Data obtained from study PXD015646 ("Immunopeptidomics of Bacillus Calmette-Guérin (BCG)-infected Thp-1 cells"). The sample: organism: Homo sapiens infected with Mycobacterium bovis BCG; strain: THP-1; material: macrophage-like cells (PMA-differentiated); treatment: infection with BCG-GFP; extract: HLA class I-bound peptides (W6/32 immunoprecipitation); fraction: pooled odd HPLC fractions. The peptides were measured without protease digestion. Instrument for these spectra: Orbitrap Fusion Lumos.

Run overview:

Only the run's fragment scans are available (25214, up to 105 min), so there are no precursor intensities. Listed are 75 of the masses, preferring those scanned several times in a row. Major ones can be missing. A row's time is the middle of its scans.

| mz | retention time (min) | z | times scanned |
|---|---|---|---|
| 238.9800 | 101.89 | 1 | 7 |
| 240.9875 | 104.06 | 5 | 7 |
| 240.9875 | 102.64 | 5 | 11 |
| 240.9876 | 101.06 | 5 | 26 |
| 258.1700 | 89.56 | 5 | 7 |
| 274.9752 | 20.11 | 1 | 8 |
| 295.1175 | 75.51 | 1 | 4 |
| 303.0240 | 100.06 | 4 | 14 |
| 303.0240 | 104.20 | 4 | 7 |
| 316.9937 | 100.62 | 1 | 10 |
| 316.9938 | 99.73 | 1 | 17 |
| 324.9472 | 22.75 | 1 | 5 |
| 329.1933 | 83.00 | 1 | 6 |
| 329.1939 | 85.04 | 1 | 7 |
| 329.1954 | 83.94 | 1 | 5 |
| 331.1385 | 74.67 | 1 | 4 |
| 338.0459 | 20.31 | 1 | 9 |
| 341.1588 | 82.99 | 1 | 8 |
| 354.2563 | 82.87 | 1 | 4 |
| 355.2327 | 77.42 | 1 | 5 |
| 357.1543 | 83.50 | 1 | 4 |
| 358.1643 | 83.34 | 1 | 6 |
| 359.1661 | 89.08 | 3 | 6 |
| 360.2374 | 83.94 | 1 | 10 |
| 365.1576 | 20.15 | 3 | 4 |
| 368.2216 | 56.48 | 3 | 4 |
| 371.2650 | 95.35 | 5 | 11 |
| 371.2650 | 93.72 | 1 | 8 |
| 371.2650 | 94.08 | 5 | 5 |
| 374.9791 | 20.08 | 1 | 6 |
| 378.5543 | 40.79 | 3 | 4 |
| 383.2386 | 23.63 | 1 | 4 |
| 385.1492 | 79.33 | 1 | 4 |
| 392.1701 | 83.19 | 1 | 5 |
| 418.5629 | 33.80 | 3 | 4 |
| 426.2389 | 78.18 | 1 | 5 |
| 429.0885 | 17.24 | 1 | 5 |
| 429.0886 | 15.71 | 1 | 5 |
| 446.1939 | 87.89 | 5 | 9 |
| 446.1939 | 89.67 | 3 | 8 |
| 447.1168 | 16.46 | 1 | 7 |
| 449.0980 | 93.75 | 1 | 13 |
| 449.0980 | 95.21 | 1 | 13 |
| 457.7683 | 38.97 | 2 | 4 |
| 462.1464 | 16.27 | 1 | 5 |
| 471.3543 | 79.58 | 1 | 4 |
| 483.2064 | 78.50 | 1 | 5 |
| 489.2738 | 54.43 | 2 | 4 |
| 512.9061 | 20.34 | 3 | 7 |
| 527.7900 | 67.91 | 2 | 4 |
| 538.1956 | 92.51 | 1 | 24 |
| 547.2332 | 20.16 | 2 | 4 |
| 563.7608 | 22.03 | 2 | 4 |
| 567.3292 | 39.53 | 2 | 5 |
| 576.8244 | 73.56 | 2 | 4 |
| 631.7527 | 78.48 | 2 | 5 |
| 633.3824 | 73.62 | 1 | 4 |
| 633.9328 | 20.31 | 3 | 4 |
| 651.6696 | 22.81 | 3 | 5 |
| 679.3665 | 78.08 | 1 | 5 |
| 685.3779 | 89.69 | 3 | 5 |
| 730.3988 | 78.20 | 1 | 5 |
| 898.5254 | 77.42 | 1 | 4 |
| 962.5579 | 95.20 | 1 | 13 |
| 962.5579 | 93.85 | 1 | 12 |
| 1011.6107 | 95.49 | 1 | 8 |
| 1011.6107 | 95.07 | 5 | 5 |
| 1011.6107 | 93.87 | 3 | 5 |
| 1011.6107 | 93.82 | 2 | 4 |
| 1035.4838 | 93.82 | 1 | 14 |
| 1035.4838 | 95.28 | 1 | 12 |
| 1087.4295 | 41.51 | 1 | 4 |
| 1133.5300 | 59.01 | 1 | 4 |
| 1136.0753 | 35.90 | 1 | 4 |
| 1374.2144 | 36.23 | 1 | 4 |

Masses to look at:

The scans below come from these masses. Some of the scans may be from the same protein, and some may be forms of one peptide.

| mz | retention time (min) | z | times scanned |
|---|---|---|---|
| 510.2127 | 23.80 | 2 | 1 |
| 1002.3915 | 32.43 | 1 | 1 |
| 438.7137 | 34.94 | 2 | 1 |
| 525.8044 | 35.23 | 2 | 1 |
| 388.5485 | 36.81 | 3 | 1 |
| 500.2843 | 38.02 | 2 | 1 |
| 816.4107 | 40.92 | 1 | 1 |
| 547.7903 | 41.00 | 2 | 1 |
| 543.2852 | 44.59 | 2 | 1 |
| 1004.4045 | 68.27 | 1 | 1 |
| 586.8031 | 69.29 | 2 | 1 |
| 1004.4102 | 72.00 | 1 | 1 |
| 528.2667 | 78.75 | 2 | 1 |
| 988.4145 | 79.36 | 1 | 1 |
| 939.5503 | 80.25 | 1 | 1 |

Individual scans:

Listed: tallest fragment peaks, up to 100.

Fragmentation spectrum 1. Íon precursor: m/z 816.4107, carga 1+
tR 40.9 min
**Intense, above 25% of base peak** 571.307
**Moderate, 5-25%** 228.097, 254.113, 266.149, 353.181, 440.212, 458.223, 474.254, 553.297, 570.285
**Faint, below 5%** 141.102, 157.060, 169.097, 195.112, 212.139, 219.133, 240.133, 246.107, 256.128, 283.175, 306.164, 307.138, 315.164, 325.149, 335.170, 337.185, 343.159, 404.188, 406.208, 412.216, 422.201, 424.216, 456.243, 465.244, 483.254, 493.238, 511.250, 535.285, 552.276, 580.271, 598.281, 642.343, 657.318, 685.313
Leading candidate: SSAPPASSL, probability 90% / SSAPPASSI, probability 5%
Source protein: Hepatocyte growth factor-regulated tyrosine kinase substrate (HGS, O14964, Homo sapiens)
Annotation for the first candidate: 141.10 -> internal AP-CO; 169.10 -> internal AP; 195.11 -> internal PP; 219.13 -> y2; 246.11 -> b3; 256.13 -> internal SAP; 266.15 -> internal APP; 306.16 -> y3; 315.16 -> a4; 325.15 -> b4-H2O; 337.19 -> internal APPA; 343.16 -> b4; 353.18 -> internal SAPP; 412.22 -> a5; 422.20 -> b5-H2O; 440.21 -> b5; 456.24 -> y5-H2O; 474.25 -> y5; 483.25 -> a6; 493.24 -> b6-H2O; 511.25 -> b6; 553.30 -> y6-H2O; 570.29 -> a7; 571.31 -> y6; 580.27 -> b7-H2O; 598.28 -> b7; 642.34 -> y7; 657.32 -> a8; 685.31 -> b8

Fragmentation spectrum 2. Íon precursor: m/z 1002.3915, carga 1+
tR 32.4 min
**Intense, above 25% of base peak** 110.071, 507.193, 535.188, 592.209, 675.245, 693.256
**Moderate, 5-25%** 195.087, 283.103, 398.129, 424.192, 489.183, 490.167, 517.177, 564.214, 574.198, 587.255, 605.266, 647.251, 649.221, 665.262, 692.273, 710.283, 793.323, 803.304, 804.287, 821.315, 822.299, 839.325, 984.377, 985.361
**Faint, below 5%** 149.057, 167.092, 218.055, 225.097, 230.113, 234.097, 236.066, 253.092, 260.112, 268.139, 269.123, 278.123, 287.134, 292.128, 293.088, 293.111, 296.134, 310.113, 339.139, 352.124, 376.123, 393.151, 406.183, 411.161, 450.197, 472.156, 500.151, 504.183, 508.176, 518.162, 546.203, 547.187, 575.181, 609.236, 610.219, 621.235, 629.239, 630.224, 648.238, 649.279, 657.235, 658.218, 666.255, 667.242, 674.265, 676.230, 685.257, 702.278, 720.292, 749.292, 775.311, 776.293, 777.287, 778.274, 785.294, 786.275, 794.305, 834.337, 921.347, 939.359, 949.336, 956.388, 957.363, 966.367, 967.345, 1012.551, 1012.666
Leading candidate: (-17.03)-QGNDHGTQY, probability 99%
Source protein: Mitochondrial peptide methionine sulfoxide reductase (MSRA, Q9UJ68, Homo sapiens)
Annotation: 110.07 -> H immonium; 167.09 -> internal HG-CO; 195.09 -> internal HG; 225.10 -> internal DH-CO; 230.11 -> internal TQ; 253.09 -> internal DH; 269.12 -> internal GTQ-H2O; 278.12 -> internal HGT-H2O; 283.10 -> b3; 287.13 -> internal GTQ; 292.13 -> y2-H2O; 296.13 -> internal HGT; 310.11 -> internal DHG; 398.13 -> b4; 411.16 -> internal DHGT; 424.19 -> internal HGTQ; 450.20 -> y4-H2O; 507.19 -> a5; 517.18 -> b5-H2O; 518.16 -> b5-NH3; 535.19 -> b5; 564.21 -> a6; 574.20 -> b6-H2O; 575.18 -> b6-NH3; 587.26 -> y5-H2O; 592.21 -> b6; 605.27 -> y5; 665.26 -> a7; 675.25 -> b7-H2O; 676.23 -> b7-NH3; 693.26 -> b7; 702.28 -> y6-H2O; 720.29 -> y6; 793.32 -> a8; 803.30 -> b8-H2O; 804.29 -> b8-NH3; 821.32 -> b8; 834.34 -> y7; 984.38 -> precursor-H2O; 985.36 -> precursor-NH3

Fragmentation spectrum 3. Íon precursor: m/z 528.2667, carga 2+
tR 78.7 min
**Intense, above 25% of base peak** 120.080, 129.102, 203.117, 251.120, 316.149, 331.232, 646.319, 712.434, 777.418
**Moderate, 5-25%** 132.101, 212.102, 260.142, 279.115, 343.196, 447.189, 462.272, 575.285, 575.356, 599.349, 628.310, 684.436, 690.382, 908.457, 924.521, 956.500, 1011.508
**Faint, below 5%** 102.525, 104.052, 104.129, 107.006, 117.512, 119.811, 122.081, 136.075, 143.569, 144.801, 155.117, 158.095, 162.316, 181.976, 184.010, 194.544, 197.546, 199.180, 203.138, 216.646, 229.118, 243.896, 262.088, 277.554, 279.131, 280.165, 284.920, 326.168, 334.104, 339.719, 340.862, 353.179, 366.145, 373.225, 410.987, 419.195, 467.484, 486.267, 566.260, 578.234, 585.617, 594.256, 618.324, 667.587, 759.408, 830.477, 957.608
Leading candidate: FMSDLMKAL, probability 99%
Source protein: Amyloid beta A4 precursor protein-binding family B member 1-interacting protein (APBB1IP, Q7Z5R6, Homo sapiens)
Annotation: 104.05 -> M immonium; 120.08 -> F immonium; 132.10 -> y1; 203.14 -> y2; 229.12 -> internal DL; 251.12 -> a2; 260.14 -> internal MK; 279.12 -> b2; 316.15 -> internal SDL; 331.23 -> y3; 334.10 -> internal MSD; 366.15 -> b3; 373.23 -> internal LMK; 447.19 -> internal MSDL; 462.27 -> y4; 566.26 -> a5; 575.36 -> y5; 594.26 -> b5; 690.38 -> y6; 759.41 -> y7-H2O; 777.42 -> y7; 908.46 -> y8

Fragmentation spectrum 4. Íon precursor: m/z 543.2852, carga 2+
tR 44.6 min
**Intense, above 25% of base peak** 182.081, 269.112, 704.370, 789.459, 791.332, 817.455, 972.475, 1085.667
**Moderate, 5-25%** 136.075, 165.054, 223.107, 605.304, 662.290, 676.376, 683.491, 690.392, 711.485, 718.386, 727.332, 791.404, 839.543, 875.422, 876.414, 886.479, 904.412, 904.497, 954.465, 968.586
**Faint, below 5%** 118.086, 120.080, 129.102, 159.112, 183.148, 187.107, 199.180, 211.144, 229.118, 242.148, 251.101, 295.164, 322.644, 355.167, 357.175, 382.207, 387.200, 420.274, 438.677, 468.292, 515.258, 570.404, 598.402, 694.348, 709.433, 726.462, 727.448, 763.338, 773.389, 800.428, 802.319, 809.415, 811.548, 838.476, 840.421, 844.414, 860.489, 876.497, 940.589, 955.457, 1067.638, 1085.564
Leading candidate: IPTRSYVSY, probability 99%
Source protein: Membrane-spanning 4-domains subfamily A member 6A (MS4A6A, Q9H2W1, Homo sapiens)
Annotation: 136.08 -> Y immonium; 159.11 -> internal VS-CO; 182.08 -> y1; 183.15 -> a2; 187.11 -> internal VS; 211.14 -> b2; 251.10 -> y2-H2O; 269.11 -> y2; 468.29 -> b4; 605.30 -> internal PTRSY; 690.39 -> a6; 704.37 -> internal PTRSYV; 718.39 -> b6; 789.46 -> a7; 800.43 -> b7-NH3; 817.46 -> b7; 875.42 -> y7; 886.48 -> b8-H2O; 954.47 -> y8-H2O; 955.46 -> y8-NH3; 972.48 -> y8; 1085.56 -> precursor

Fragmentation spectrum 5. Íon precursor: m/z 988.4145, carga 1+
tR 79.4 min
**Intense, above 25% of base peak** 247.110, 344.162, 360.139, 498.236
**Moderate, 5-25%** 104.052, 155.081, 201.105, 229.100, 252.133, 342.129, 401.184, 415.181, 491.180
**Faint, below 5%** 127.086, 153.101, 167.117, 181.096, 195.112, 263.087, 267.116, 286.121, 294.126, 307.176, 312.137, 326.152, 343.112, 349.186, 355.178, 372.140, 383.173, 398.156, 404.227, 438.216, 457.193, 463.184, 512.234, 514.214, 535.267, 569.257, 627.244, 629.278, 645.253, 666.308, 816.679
Leading candidate: MPMMPGPPM, probability 99%
Source protein: U1 small nuclear ribonucleoprotein C (SNRPC, P09234, Homo sapiens)
Annotation: 104.05 -> M immonium; 127.09 -> internal PG-CO; 155.08 -> internal PG; 167.12 -> internal PP-CO; 195.11 -> internal PP; 201.11 -> a2; 229.10 -> b2; 247.11 -> y2; 252.13 -> internal PGP; 263.09 -> internal MM; 286.12 -> internal MPG; 326.15 -> y3-H2O; 344.16 -> y3; 349.19 -> internal PGPP; 360.14 -> b3; 383.17 -> y4-H2O; 401.18 -> y4; 457.19 -> internal PMMP; 463.18 -> a4; 491.18 -> b4; 498.24 -> y5; 514.21 -> internal PMMPG; 627.24 -> b6-H2O; 629.28 -> y6; 645.25 -> b6

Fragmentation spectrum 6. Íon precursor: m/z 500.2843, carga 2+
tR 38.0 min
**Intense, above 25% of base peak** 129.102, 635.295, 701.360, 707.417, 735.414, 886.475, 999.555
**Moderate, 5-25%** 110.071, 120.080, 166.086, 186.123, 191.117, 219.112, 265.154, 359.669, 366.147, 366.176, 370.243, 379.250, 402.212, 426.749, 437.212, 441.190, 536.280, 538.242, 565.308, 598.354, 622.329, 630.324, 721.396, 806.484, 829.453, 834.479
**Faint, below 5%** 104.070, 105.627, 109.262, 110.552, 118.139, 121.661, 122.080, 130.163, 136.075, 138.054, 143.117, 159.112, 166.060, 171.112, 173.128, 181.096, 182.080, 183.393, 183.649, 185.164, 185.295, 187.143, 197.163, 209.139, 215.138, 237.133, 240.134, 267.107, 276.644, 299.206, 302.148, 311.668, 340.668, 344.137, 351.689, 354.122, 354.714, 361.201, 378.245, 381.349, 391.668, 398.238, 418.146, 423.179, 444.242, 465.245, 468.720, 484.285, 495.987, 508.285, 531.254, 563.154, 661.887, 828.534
Leading candidate: IGKAVEHVF, probability 99%
Source protein: Spindlin-4 (SPIN4, Q56A73, Homo sapiens)
Annotation: 110.07 -> H immonium; 120.08 -> F immonium; 143.12 -> a2; 166.09 -> y1; 171.11 -> b2; 186.12 -> internal GK; 209.14 -> internal HV-CO; 237.13 -> internal HV; 265.15 -> y2; 267.11 -> internal EH; 299.21 -> b3; 366.18 -> internal VEH; 370.24 -> b4; 402.21 -> y3; 437.21 -> internal AVEH; 465.25 -> internal VEHV; 531.25 -> y4; 598.35 -> b6; 630.32 -> y5; 701.36 -> y6; 707.42 -> a7; 735.41 -> b7; 806.48 -> a8; 829.45 -> y7; 834.48 -> b8; 886.48 -> y8; 999.56 -> precursor

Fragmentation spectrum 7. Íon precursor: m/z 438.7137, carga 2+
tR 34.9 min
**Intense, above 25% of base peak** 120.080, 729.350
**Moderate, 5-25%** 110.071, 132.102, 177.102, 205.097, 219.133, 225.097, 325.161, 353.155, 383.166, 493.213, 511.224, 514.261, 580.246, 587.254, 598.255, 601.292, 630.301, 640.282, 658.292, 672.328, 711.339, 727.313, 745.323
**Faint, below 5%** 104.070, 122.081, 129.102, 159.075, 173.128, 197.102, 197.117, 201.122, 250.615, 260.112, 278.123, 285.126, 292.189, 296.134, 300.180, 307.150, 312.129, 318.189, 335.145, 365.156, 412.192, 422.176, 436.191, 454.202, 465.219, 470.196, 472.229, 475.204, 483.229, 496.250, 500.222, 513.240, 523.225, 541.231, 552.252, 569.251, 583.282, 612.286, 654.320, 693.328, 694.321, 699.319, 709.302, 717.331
Leading candidate: FGASHSASL, probability 99%
Source protein: Polycomb group protein ASXL1 (ASXL1, Q8IXJ9, Homo sapiens)
Annotation: 110.07 -> H immonium; 120.08 -> F immonium; 132.10 -> y1; 159.08 -> internal AS; 177.10 -> a2; 197.10 -> internal SH-CO; 201.12 -> y2-H2O; 205.10 -> b2; 219.13 -> y2; 225.10 -> internal SH; 250.62 -> b5++; 278.12 -> internal ASH-H2O; 285.13 -> b6-H2O++; 296.13 -> internal ASH; 312.13 -> internal SHS; 353.16 -> internal GASH; 383.17 -> internal ASHS; 472.23 -> a5; 496.25 -> y5-H2O; 500.22 -> b5; 514.26 -> y5; 583.28 -> y6-H2O; 587.25 -> b6; 601.29 -> y6; 630.30 -> a7; 640.28 -> b7-H2O; 654.32 -> y7-H2O; 658.29 -> b7; 672.33 -> y7; 711.34 -> y8-H2O; 717.33 -> a8; 727.31 -> b8-H2O; 729.35 -> y8; 745.32 -> b8

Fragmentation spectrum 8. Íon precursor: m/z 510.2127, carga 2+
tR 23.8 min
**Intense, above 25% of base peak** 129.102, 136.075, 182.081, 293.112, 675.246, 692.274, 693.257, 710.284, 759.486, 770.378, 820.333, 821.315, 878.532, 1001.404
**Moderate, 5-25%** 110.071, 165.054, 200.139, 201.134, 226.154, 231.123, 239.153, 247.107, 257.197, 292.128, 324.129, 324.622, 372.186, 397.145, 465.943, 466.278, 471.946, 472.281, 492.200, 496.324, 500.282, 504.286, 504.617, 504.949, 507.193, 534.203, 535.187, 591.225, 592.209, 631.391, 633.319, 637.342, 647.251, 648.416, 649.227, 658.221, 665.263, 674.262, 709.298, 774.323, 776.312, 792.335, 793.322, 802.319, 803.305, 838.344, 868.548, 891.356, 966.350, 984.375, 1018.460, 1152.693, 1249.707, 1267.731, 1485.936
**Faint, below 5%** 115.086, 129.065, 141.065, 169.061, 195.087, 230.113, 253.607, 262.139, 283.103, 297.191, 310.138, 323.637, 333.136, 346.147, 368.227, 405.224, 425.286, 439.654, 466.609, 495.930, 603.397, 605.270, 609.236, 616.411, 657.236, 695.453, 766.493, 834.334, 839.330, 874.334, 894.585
Relative to scan 2, the neutral mass is about 17.03 Da heavier. Shared peaks include scan 2's y5 and y7. Moved by the same mass: that scan's b6 to 609.24, b7 to 710.28, b8 to 838.34.
Leading candidate: QGNDHGTQY, probability 99%
Source protein: Mitochondrial peptide methionine sulfoxide reductase (MSRA, Q9UJ68, Homo sapiens)
Annotation: 110.07 -> H immonium; 136.08 -> Y immonium; 169.06 -> b2-NH3; 182.08 -> y1; 283.10 -> b3-NH3; 292.13 -> y2-H2O; 293.11 -> y2-NH3; 310.14 -> y2; 397.15 -> b4-H2O; 534.20 -> b5-H2O; 535.19 -> b5-NH3; 591.23 -> b6-H2O; 592.21 -> b6-NH3; 605.27 -> y5; 609.24 -> b6; 692.27 -> b7-H2O; 693.26 -> b7-NH3; 710.28 -> b7; 820.33 -> b8-H2O; 821.32 -> b8-NH3; 834.33 -> y7; 838.34 -> b8; 874.33 -> y8-NH3; 891.36 -> y8

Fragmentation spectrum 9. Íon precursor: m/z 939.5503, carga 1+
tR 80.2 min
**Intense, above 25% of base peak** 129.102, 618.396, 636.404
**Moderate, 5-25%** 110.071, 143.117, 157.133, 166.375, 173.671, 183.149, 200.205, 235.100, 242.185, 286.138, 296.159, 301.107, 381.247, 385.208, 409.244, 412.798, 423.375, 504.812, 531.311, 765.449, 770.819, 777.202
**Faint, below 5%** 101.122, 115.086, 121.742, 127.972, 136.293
Leading candidate: (-17.03)-QLALKVEGV, probability 99%
Source protein: Integrator complex subunit 7 (INTS7, Q9NVH2, Homo sapiens)
Annotation: 286.14 -> y3-H2O; 296.16 -> b3; 381.25 -> a4; 385.21 -> y4-H2O; 409.24 -> b4; 531.31 -> y5; 618.40 -> b6-H2O; 636.40 -> b6; 765.45 -> b7

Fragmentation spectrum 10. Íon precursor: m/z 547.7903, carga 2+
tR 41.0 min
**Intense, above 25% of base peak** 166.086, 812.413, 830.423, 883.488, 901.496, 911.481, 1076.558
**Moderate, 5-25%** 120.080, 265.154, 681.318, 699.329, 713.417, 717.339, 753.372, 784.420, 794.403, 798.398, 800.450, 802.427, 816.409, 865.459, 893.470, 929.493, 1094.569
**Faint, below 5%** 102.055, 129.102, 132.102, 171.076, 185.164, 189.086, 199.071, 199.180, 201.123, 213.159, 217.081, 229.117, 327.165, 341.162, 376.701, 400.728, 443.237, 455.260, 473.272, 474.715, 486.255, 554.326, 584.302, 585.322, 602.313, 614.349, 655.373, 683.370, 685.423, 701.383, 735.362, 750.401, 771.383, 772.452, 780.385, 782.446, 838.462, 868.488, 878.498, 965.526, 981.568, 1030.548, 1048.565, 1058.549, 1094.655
Leading candidate: ESKKEDLVF, probability 99%
Source protein: Cofilin-1 (CFL1, P23528, Homo sapiens) (or a close relative)
Annotation: 102.06 -> a1; 120.08 -> F immonium; 166.09 -> y1; 189.09 -> a2; 199.07 -> b2-H2O; 217.08 -> b2; 265.15 -> y2; 327.17 -> b3-H2O; 455.26 -> b4-H2O; 473.27 -> b4; 486.26 -> internal KEDL; 584.30 -> b5-H2O; 602.31 -> b5; 699.33 -> b6-H2O; 717.34 -> b6; 750.40 -> y6; 802.43 -> a7; 812.41 -> b7-H2O; 830.42 -> b7; 878.50 -> y7; 901.50 -> a8; 911.48 -> b8-H2O; 929.49 -> b8; 965.53 -> y8; 1094.57 -> precursor

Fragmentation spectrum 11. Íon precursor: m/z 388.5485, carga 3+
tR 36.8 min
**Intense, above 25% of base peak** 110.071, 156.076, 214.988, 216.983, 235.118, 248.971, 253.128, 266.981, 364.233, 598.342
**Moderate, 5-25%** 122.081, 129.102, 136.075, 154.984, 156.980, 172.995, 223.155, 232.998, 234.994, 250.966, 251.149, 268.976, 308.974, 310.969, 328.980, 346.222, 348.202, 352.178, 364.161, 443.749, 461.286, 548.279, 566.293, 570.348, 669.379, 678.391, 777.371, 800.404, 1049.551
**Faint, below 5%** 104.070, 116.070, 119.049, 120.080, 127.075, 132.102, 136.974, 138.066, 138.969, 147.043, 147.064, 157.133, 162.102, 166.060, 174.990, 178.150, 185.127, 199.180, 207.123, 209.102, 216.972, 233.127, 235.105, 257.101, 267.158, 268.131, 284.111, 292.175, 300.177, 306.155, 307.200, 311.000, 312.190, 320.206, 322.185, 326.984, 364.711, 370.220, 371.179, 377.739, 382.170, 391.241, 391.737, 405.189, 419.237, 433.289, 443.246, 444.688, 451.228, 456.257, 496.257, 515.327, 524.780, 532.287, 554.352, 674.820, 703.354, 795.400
Leading candidate: HLIPHALEPH, probability 99%
Source protein: Zinc transporter SLC39A7 (SLC39A7, Q92504, Homo sapiens)
Annotation: 110.07 -> H immonium; 138.07 -> y1-H2O; 156.08 -> y1; 157.13 -> internal AL-CO; 185.13 -> internal AL; 209.10 -> internal HA; 223.16 -> a2; 235.12 -> y2-H2O; 251.15 -> b2; 253.13 -> y2; 306.16 -> internal PHA; 322.19 -> internal HAL; 346.22 -> b3-H2O; 348.20 -> internal IPH; 352.18 -> y6++; 364.16 -> y3-H2O; 364.23 -> b3; 382.17 -> y3; 391.74 -> b7++; 419.24 -> internal IPHA; 433.29 -> a4; 451.23 -> internal HALE; 456.26 -> b8++; 461.29 -> b4; 548.28 -> y5-H2O; 566.29 -> y5; 570.35 -> a5; 598.34 -> b5; 669.38 -> b6; 703.35 -> y6; 800.40 -> y7

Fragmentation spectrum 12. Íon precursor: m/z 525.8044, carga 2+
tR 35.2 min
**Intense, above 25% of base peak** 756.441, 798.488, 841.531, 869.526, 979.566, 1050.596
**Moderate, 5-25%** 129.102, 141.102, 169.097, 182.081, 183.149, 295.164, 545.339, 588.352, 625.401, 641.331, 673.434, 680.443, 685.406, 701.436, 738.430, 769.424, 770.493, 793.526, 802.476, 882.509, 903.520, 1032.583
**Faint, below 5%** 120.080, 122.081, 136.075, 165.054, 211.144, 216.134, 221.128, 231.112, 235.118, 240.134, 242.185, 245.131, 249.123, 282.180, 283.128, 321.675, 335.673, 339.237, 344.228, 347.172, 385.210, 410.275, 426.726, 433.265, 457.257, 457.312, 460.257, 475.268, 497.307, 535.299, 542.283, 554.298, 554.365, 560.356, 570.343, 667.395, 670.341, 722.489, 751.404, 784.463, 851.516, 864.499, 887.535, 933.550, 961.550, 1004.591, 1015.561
Leading candidate: APLKSKMIY, probability 99%
Source protein: Cofilin-1 (CFL1, P23528, Homo sapiens) (or a close relative)
Annotation: 136.08 -> Y immonium; 141.10 -> a2; 169.10 -> b2; 182.08 -> y1; 183.15 -> internal PL-CO; 211.14 -> internal PL; 216.13 -> internal KS; 242.19 -> internal LK; 245.13 -> internal MI; 282.18 -> b3; 295.16 -> y2; 339.24 -> internal PLK; 344.23 -> internal KSK; 347.17 -> internal SKM; 410.28 -> b4; 457.31 -> internal LKSK; 460.26 -> internal SKMI; 475.27 -> internal KSKM; 497.31 -> b5; 554.30 -> y4; 554.37 -> internal PLKSK; 625.40 -> b6; 641.33 -> y5; 685.41 -> internal PLKSKM; 738.43 -> b7-H2O; 756.44 -> b7; 769.42 -> y6; 841.53 -> a8; 851.52 -> b8-H2O; 864.50 -> y7-H2O; 869.53 -> b8; 882.51 -> y7; 961.55 -> y8-H2O; 979.57 -> y8; 1050.60 -> precursor

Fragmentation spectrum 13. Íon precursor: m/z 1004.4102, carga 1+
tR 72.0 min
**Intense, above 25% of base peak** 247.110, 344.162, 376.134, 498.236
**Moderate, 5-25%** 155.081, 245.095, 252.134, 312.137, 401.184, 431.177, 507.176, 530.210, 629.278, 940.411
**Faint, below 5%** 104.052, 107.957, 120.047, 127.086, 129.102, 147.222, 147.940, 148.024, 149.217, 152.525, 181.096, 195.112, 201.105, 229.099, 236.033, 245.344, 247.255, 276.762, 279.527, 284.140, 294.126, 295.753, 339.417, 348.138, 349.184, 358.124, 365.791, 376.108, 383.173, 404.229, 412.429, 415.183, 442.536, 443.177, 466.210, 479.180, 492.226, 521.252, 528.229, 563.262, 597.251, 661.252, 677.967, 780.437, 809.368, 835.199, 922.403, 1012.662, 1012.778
Against scan 5, this peptide measures about 16.00 Da heavier. Shared peaks include scan 5's y2, y3, y4, y5 and y6. Shifted by that mass: scan 5's b2 to 245.10, b3 to 376.13, b4 to 507.18, b6 to 661.25.
Leading candidate: M(+15.99)PMMPGPPM, probability 65% / MPM(+15.99)MPGPPM, probability 30%
Source protein: U1 small nuclear ribonucleoprotein C (SNRPC, P09234, Homo sapiens)
Annotation for the first candidate: 104.05 -> M immonium; 120.05 -> a1; 127.09 -> internal PG-CO; 155.08 -> internal PG; 181.10 -> b2-CH4SO; 195.11 -> internal PP; 229.10 -> y2-H2O; 245.10 -> b2; 247.11 -> y2; 252.13 -> internal PGP; 312.14 -> b3-CH4SO; 344.16 -> y3; 348.14 -> a3; 349.18 -> internal PGPP; 376.13 -> b3; 383.17 -> y4-H2O; 401.18 -> y4; 443.18 -> b4-CH4SO; 479.18 -> a4; 498.24 -> y5; 507.18 -> b4; 597.25 -> b6-CH4SO; 629.28 -> y6; 661.25 -> b6; 940.41 -> precursor-CH4SO

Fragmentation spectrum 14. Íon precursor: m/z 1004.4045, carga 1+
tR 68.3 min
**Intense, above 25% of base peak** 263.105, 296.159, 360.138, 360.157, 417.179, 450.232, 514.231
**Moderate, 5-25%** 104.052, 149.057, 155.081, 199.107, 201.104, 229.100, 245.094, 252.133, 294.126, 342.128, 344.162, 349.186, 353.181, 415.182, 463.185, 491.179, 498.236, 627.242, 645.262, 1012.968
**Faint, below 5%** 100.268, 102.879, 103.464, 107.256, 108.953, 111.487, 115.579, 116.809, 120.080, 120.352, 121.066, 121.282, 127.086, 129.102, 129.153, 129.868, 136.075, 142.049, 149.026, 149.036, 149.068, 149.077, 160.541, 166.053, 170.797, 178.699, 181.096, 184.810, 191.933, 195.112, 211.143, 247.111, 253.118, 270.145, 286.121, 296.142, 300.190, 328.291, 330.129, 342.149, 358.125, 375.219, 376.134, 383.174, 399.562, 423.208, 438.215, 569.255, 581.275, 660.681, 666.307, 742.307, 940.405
Against scan 5, the neutral mass is about 15.99 Da heavier. Shared peaks include scan 5's b2, b3 and b4. Moved by the same mass: that scan's y2 to 263.11, y3 to 360.16, y4 to 417.18, y5 to 514.23.
Leading candidate: MPMMPGPPM(+15.99), probability 99%
Source protein: U1 small nuclear ribonucleoprotein C (SNRPC, P09234, Homo sapiens)
Annotation: 104.05 -> M immonium; 127.09 -> internal PG-CO; 155.08 -> internal PG; 166.05 -> y1; 195.11 -> internal PP; 199.11 -> y2-CH4SO; 201.10 -> a2; 229.10 -> b2; 245.09 -> y2-H2O; 252.13 -> internal PGP; 263.11 -> y2; 286.12 -> internal MPG; 296.16 -> y3-CH4SO; 342.15 -> y3-H2O; 349.19 -> internal PGPP; 353.18 -> y4-CH4SO; 360.14 -> b3; 360.16 -> y3; 383.17 -> internal MPGP; 417.18 -> y4; 450.23 -> y5-CH4SO; 463.19 -> a4; 491.18 -> b4; 514.23 -> y5; 581.28 -> y6-CH4SO; 627.24 -> b6-H2O; 742.31 -> b7; 940.41 -> precursor-CH4SO

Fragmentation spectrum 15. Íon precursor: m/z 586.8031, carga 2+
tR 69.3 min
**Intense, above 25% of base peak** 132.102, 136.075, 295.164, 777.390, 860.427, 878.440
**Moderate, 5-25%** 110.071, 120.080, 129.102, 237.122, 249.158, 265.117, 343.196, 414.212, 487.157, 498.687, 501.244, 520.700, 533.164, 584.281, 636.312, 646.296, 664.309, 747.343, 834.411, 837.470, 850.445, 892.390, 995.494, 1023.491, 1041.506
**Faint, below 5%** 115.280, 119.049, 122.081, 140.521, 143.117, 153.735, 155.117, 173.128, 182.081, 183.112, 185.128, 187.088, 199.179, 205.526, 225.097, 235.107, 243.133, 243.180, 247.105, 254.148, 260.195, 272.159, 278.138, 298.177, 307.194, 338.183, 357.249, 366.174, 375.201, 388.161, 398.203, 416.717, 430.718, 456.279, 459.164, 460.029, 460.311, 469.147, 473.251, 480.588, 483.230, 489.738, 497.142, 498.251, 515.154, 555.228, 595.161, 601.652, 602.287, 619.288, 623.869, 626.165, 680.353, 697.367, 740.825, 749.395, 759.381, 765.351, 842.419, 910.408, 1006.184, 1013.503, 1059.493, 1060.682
Leading candidate: YLHSYLTYI, probability 99%
Source protein: Signal recognition particle subunit SRP68 (SRP68, Q9UHB9, Homo sapiens)
Annotation: 110.07 -> H immonium; 132.10 -> y1; 136.08 -> Y immonium; 225.10 -> internal HS; 237.12 -> internal TY-CO; 247.11 -> internal TY-H2O; 249.16 -> a2; 265.12 -> internal TY; 295.16 -> y2; 338.18 -> internal LHS; 388.16 -> internal HSY; 414.21 -> b3; 430.72 -> b7-H2O++; 473.25 -> a4; 483.23 -> b4-H2O; 501.24 -> b4; 636.31 -> a5; 646.30 -> b5-H2O; 664.31 -> b5; 749.40 -> a6; 777.39 -> b6; 850.45 -> a7; 860.43 -> b7-H2O; 878.44 -> b7; 1013.50 -> a8; 1023.49 -> b8-H2O; 1041.51 -> b8

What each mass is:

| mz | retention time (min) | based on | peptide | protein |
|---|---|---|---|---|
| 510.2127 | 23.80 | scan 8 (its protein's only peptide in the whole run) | QGNDHGTQY | MSRA (rests on one peptide) |
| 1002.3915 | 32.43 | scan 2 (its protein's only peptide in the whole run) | (-17.03)-QGNDHGTQY | MSRA (rests on one peptide) |
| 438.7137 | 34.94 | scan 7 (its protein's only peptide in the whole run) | FGASHSASL | ASXL1 (rests on one peptide) |
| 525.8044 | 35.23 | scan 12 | APLKSKMIY | CFL1 (or a close relative) |
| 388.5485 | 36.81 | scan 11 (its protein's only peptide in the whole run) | HLIPHALEPH | SLC39A7 (rests on one peptide) |
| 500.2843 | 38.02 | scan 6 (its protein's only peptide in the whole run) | IGKAVEHVF | SPIN4 (rests on one peptide) |
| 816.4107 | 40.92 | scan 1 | SSAPPASSL | HGS |
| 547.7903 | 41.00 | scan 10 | ESKKEDLVF | CFL1 (or a close relative) |
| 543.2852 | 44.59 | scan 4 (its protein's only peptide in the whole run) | IPTRSYVSY | MS4A6A (rests on one peptide) |
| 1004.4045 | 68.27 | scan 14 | MPMMPGPPM(+15.99) | SNRPC |
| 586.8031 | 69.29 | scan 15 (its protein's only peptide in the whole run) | YLHSYLTYI | SRP68 (rests on one peptide) |
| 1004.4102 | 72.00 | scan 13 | M(+15.99)PMMPGPPM (site uncertain) | SNRPC |
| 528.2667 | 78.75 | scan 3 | FMSDLMKAL | APBB1IP |
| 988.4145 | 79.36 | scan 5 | MPMMPGPPM | SNRPC |
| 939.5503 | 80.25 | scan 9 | (-17.03)-QLALKVEGV | INTS7 |

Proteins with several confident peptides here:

- Scans 10 and 12: 2 peptides of Cofilin-1 (CFL1, P23528, Homo sapiens). These scans cover residues 93-101 and 109-117 of its 166 residues. Each could also come from a close relative.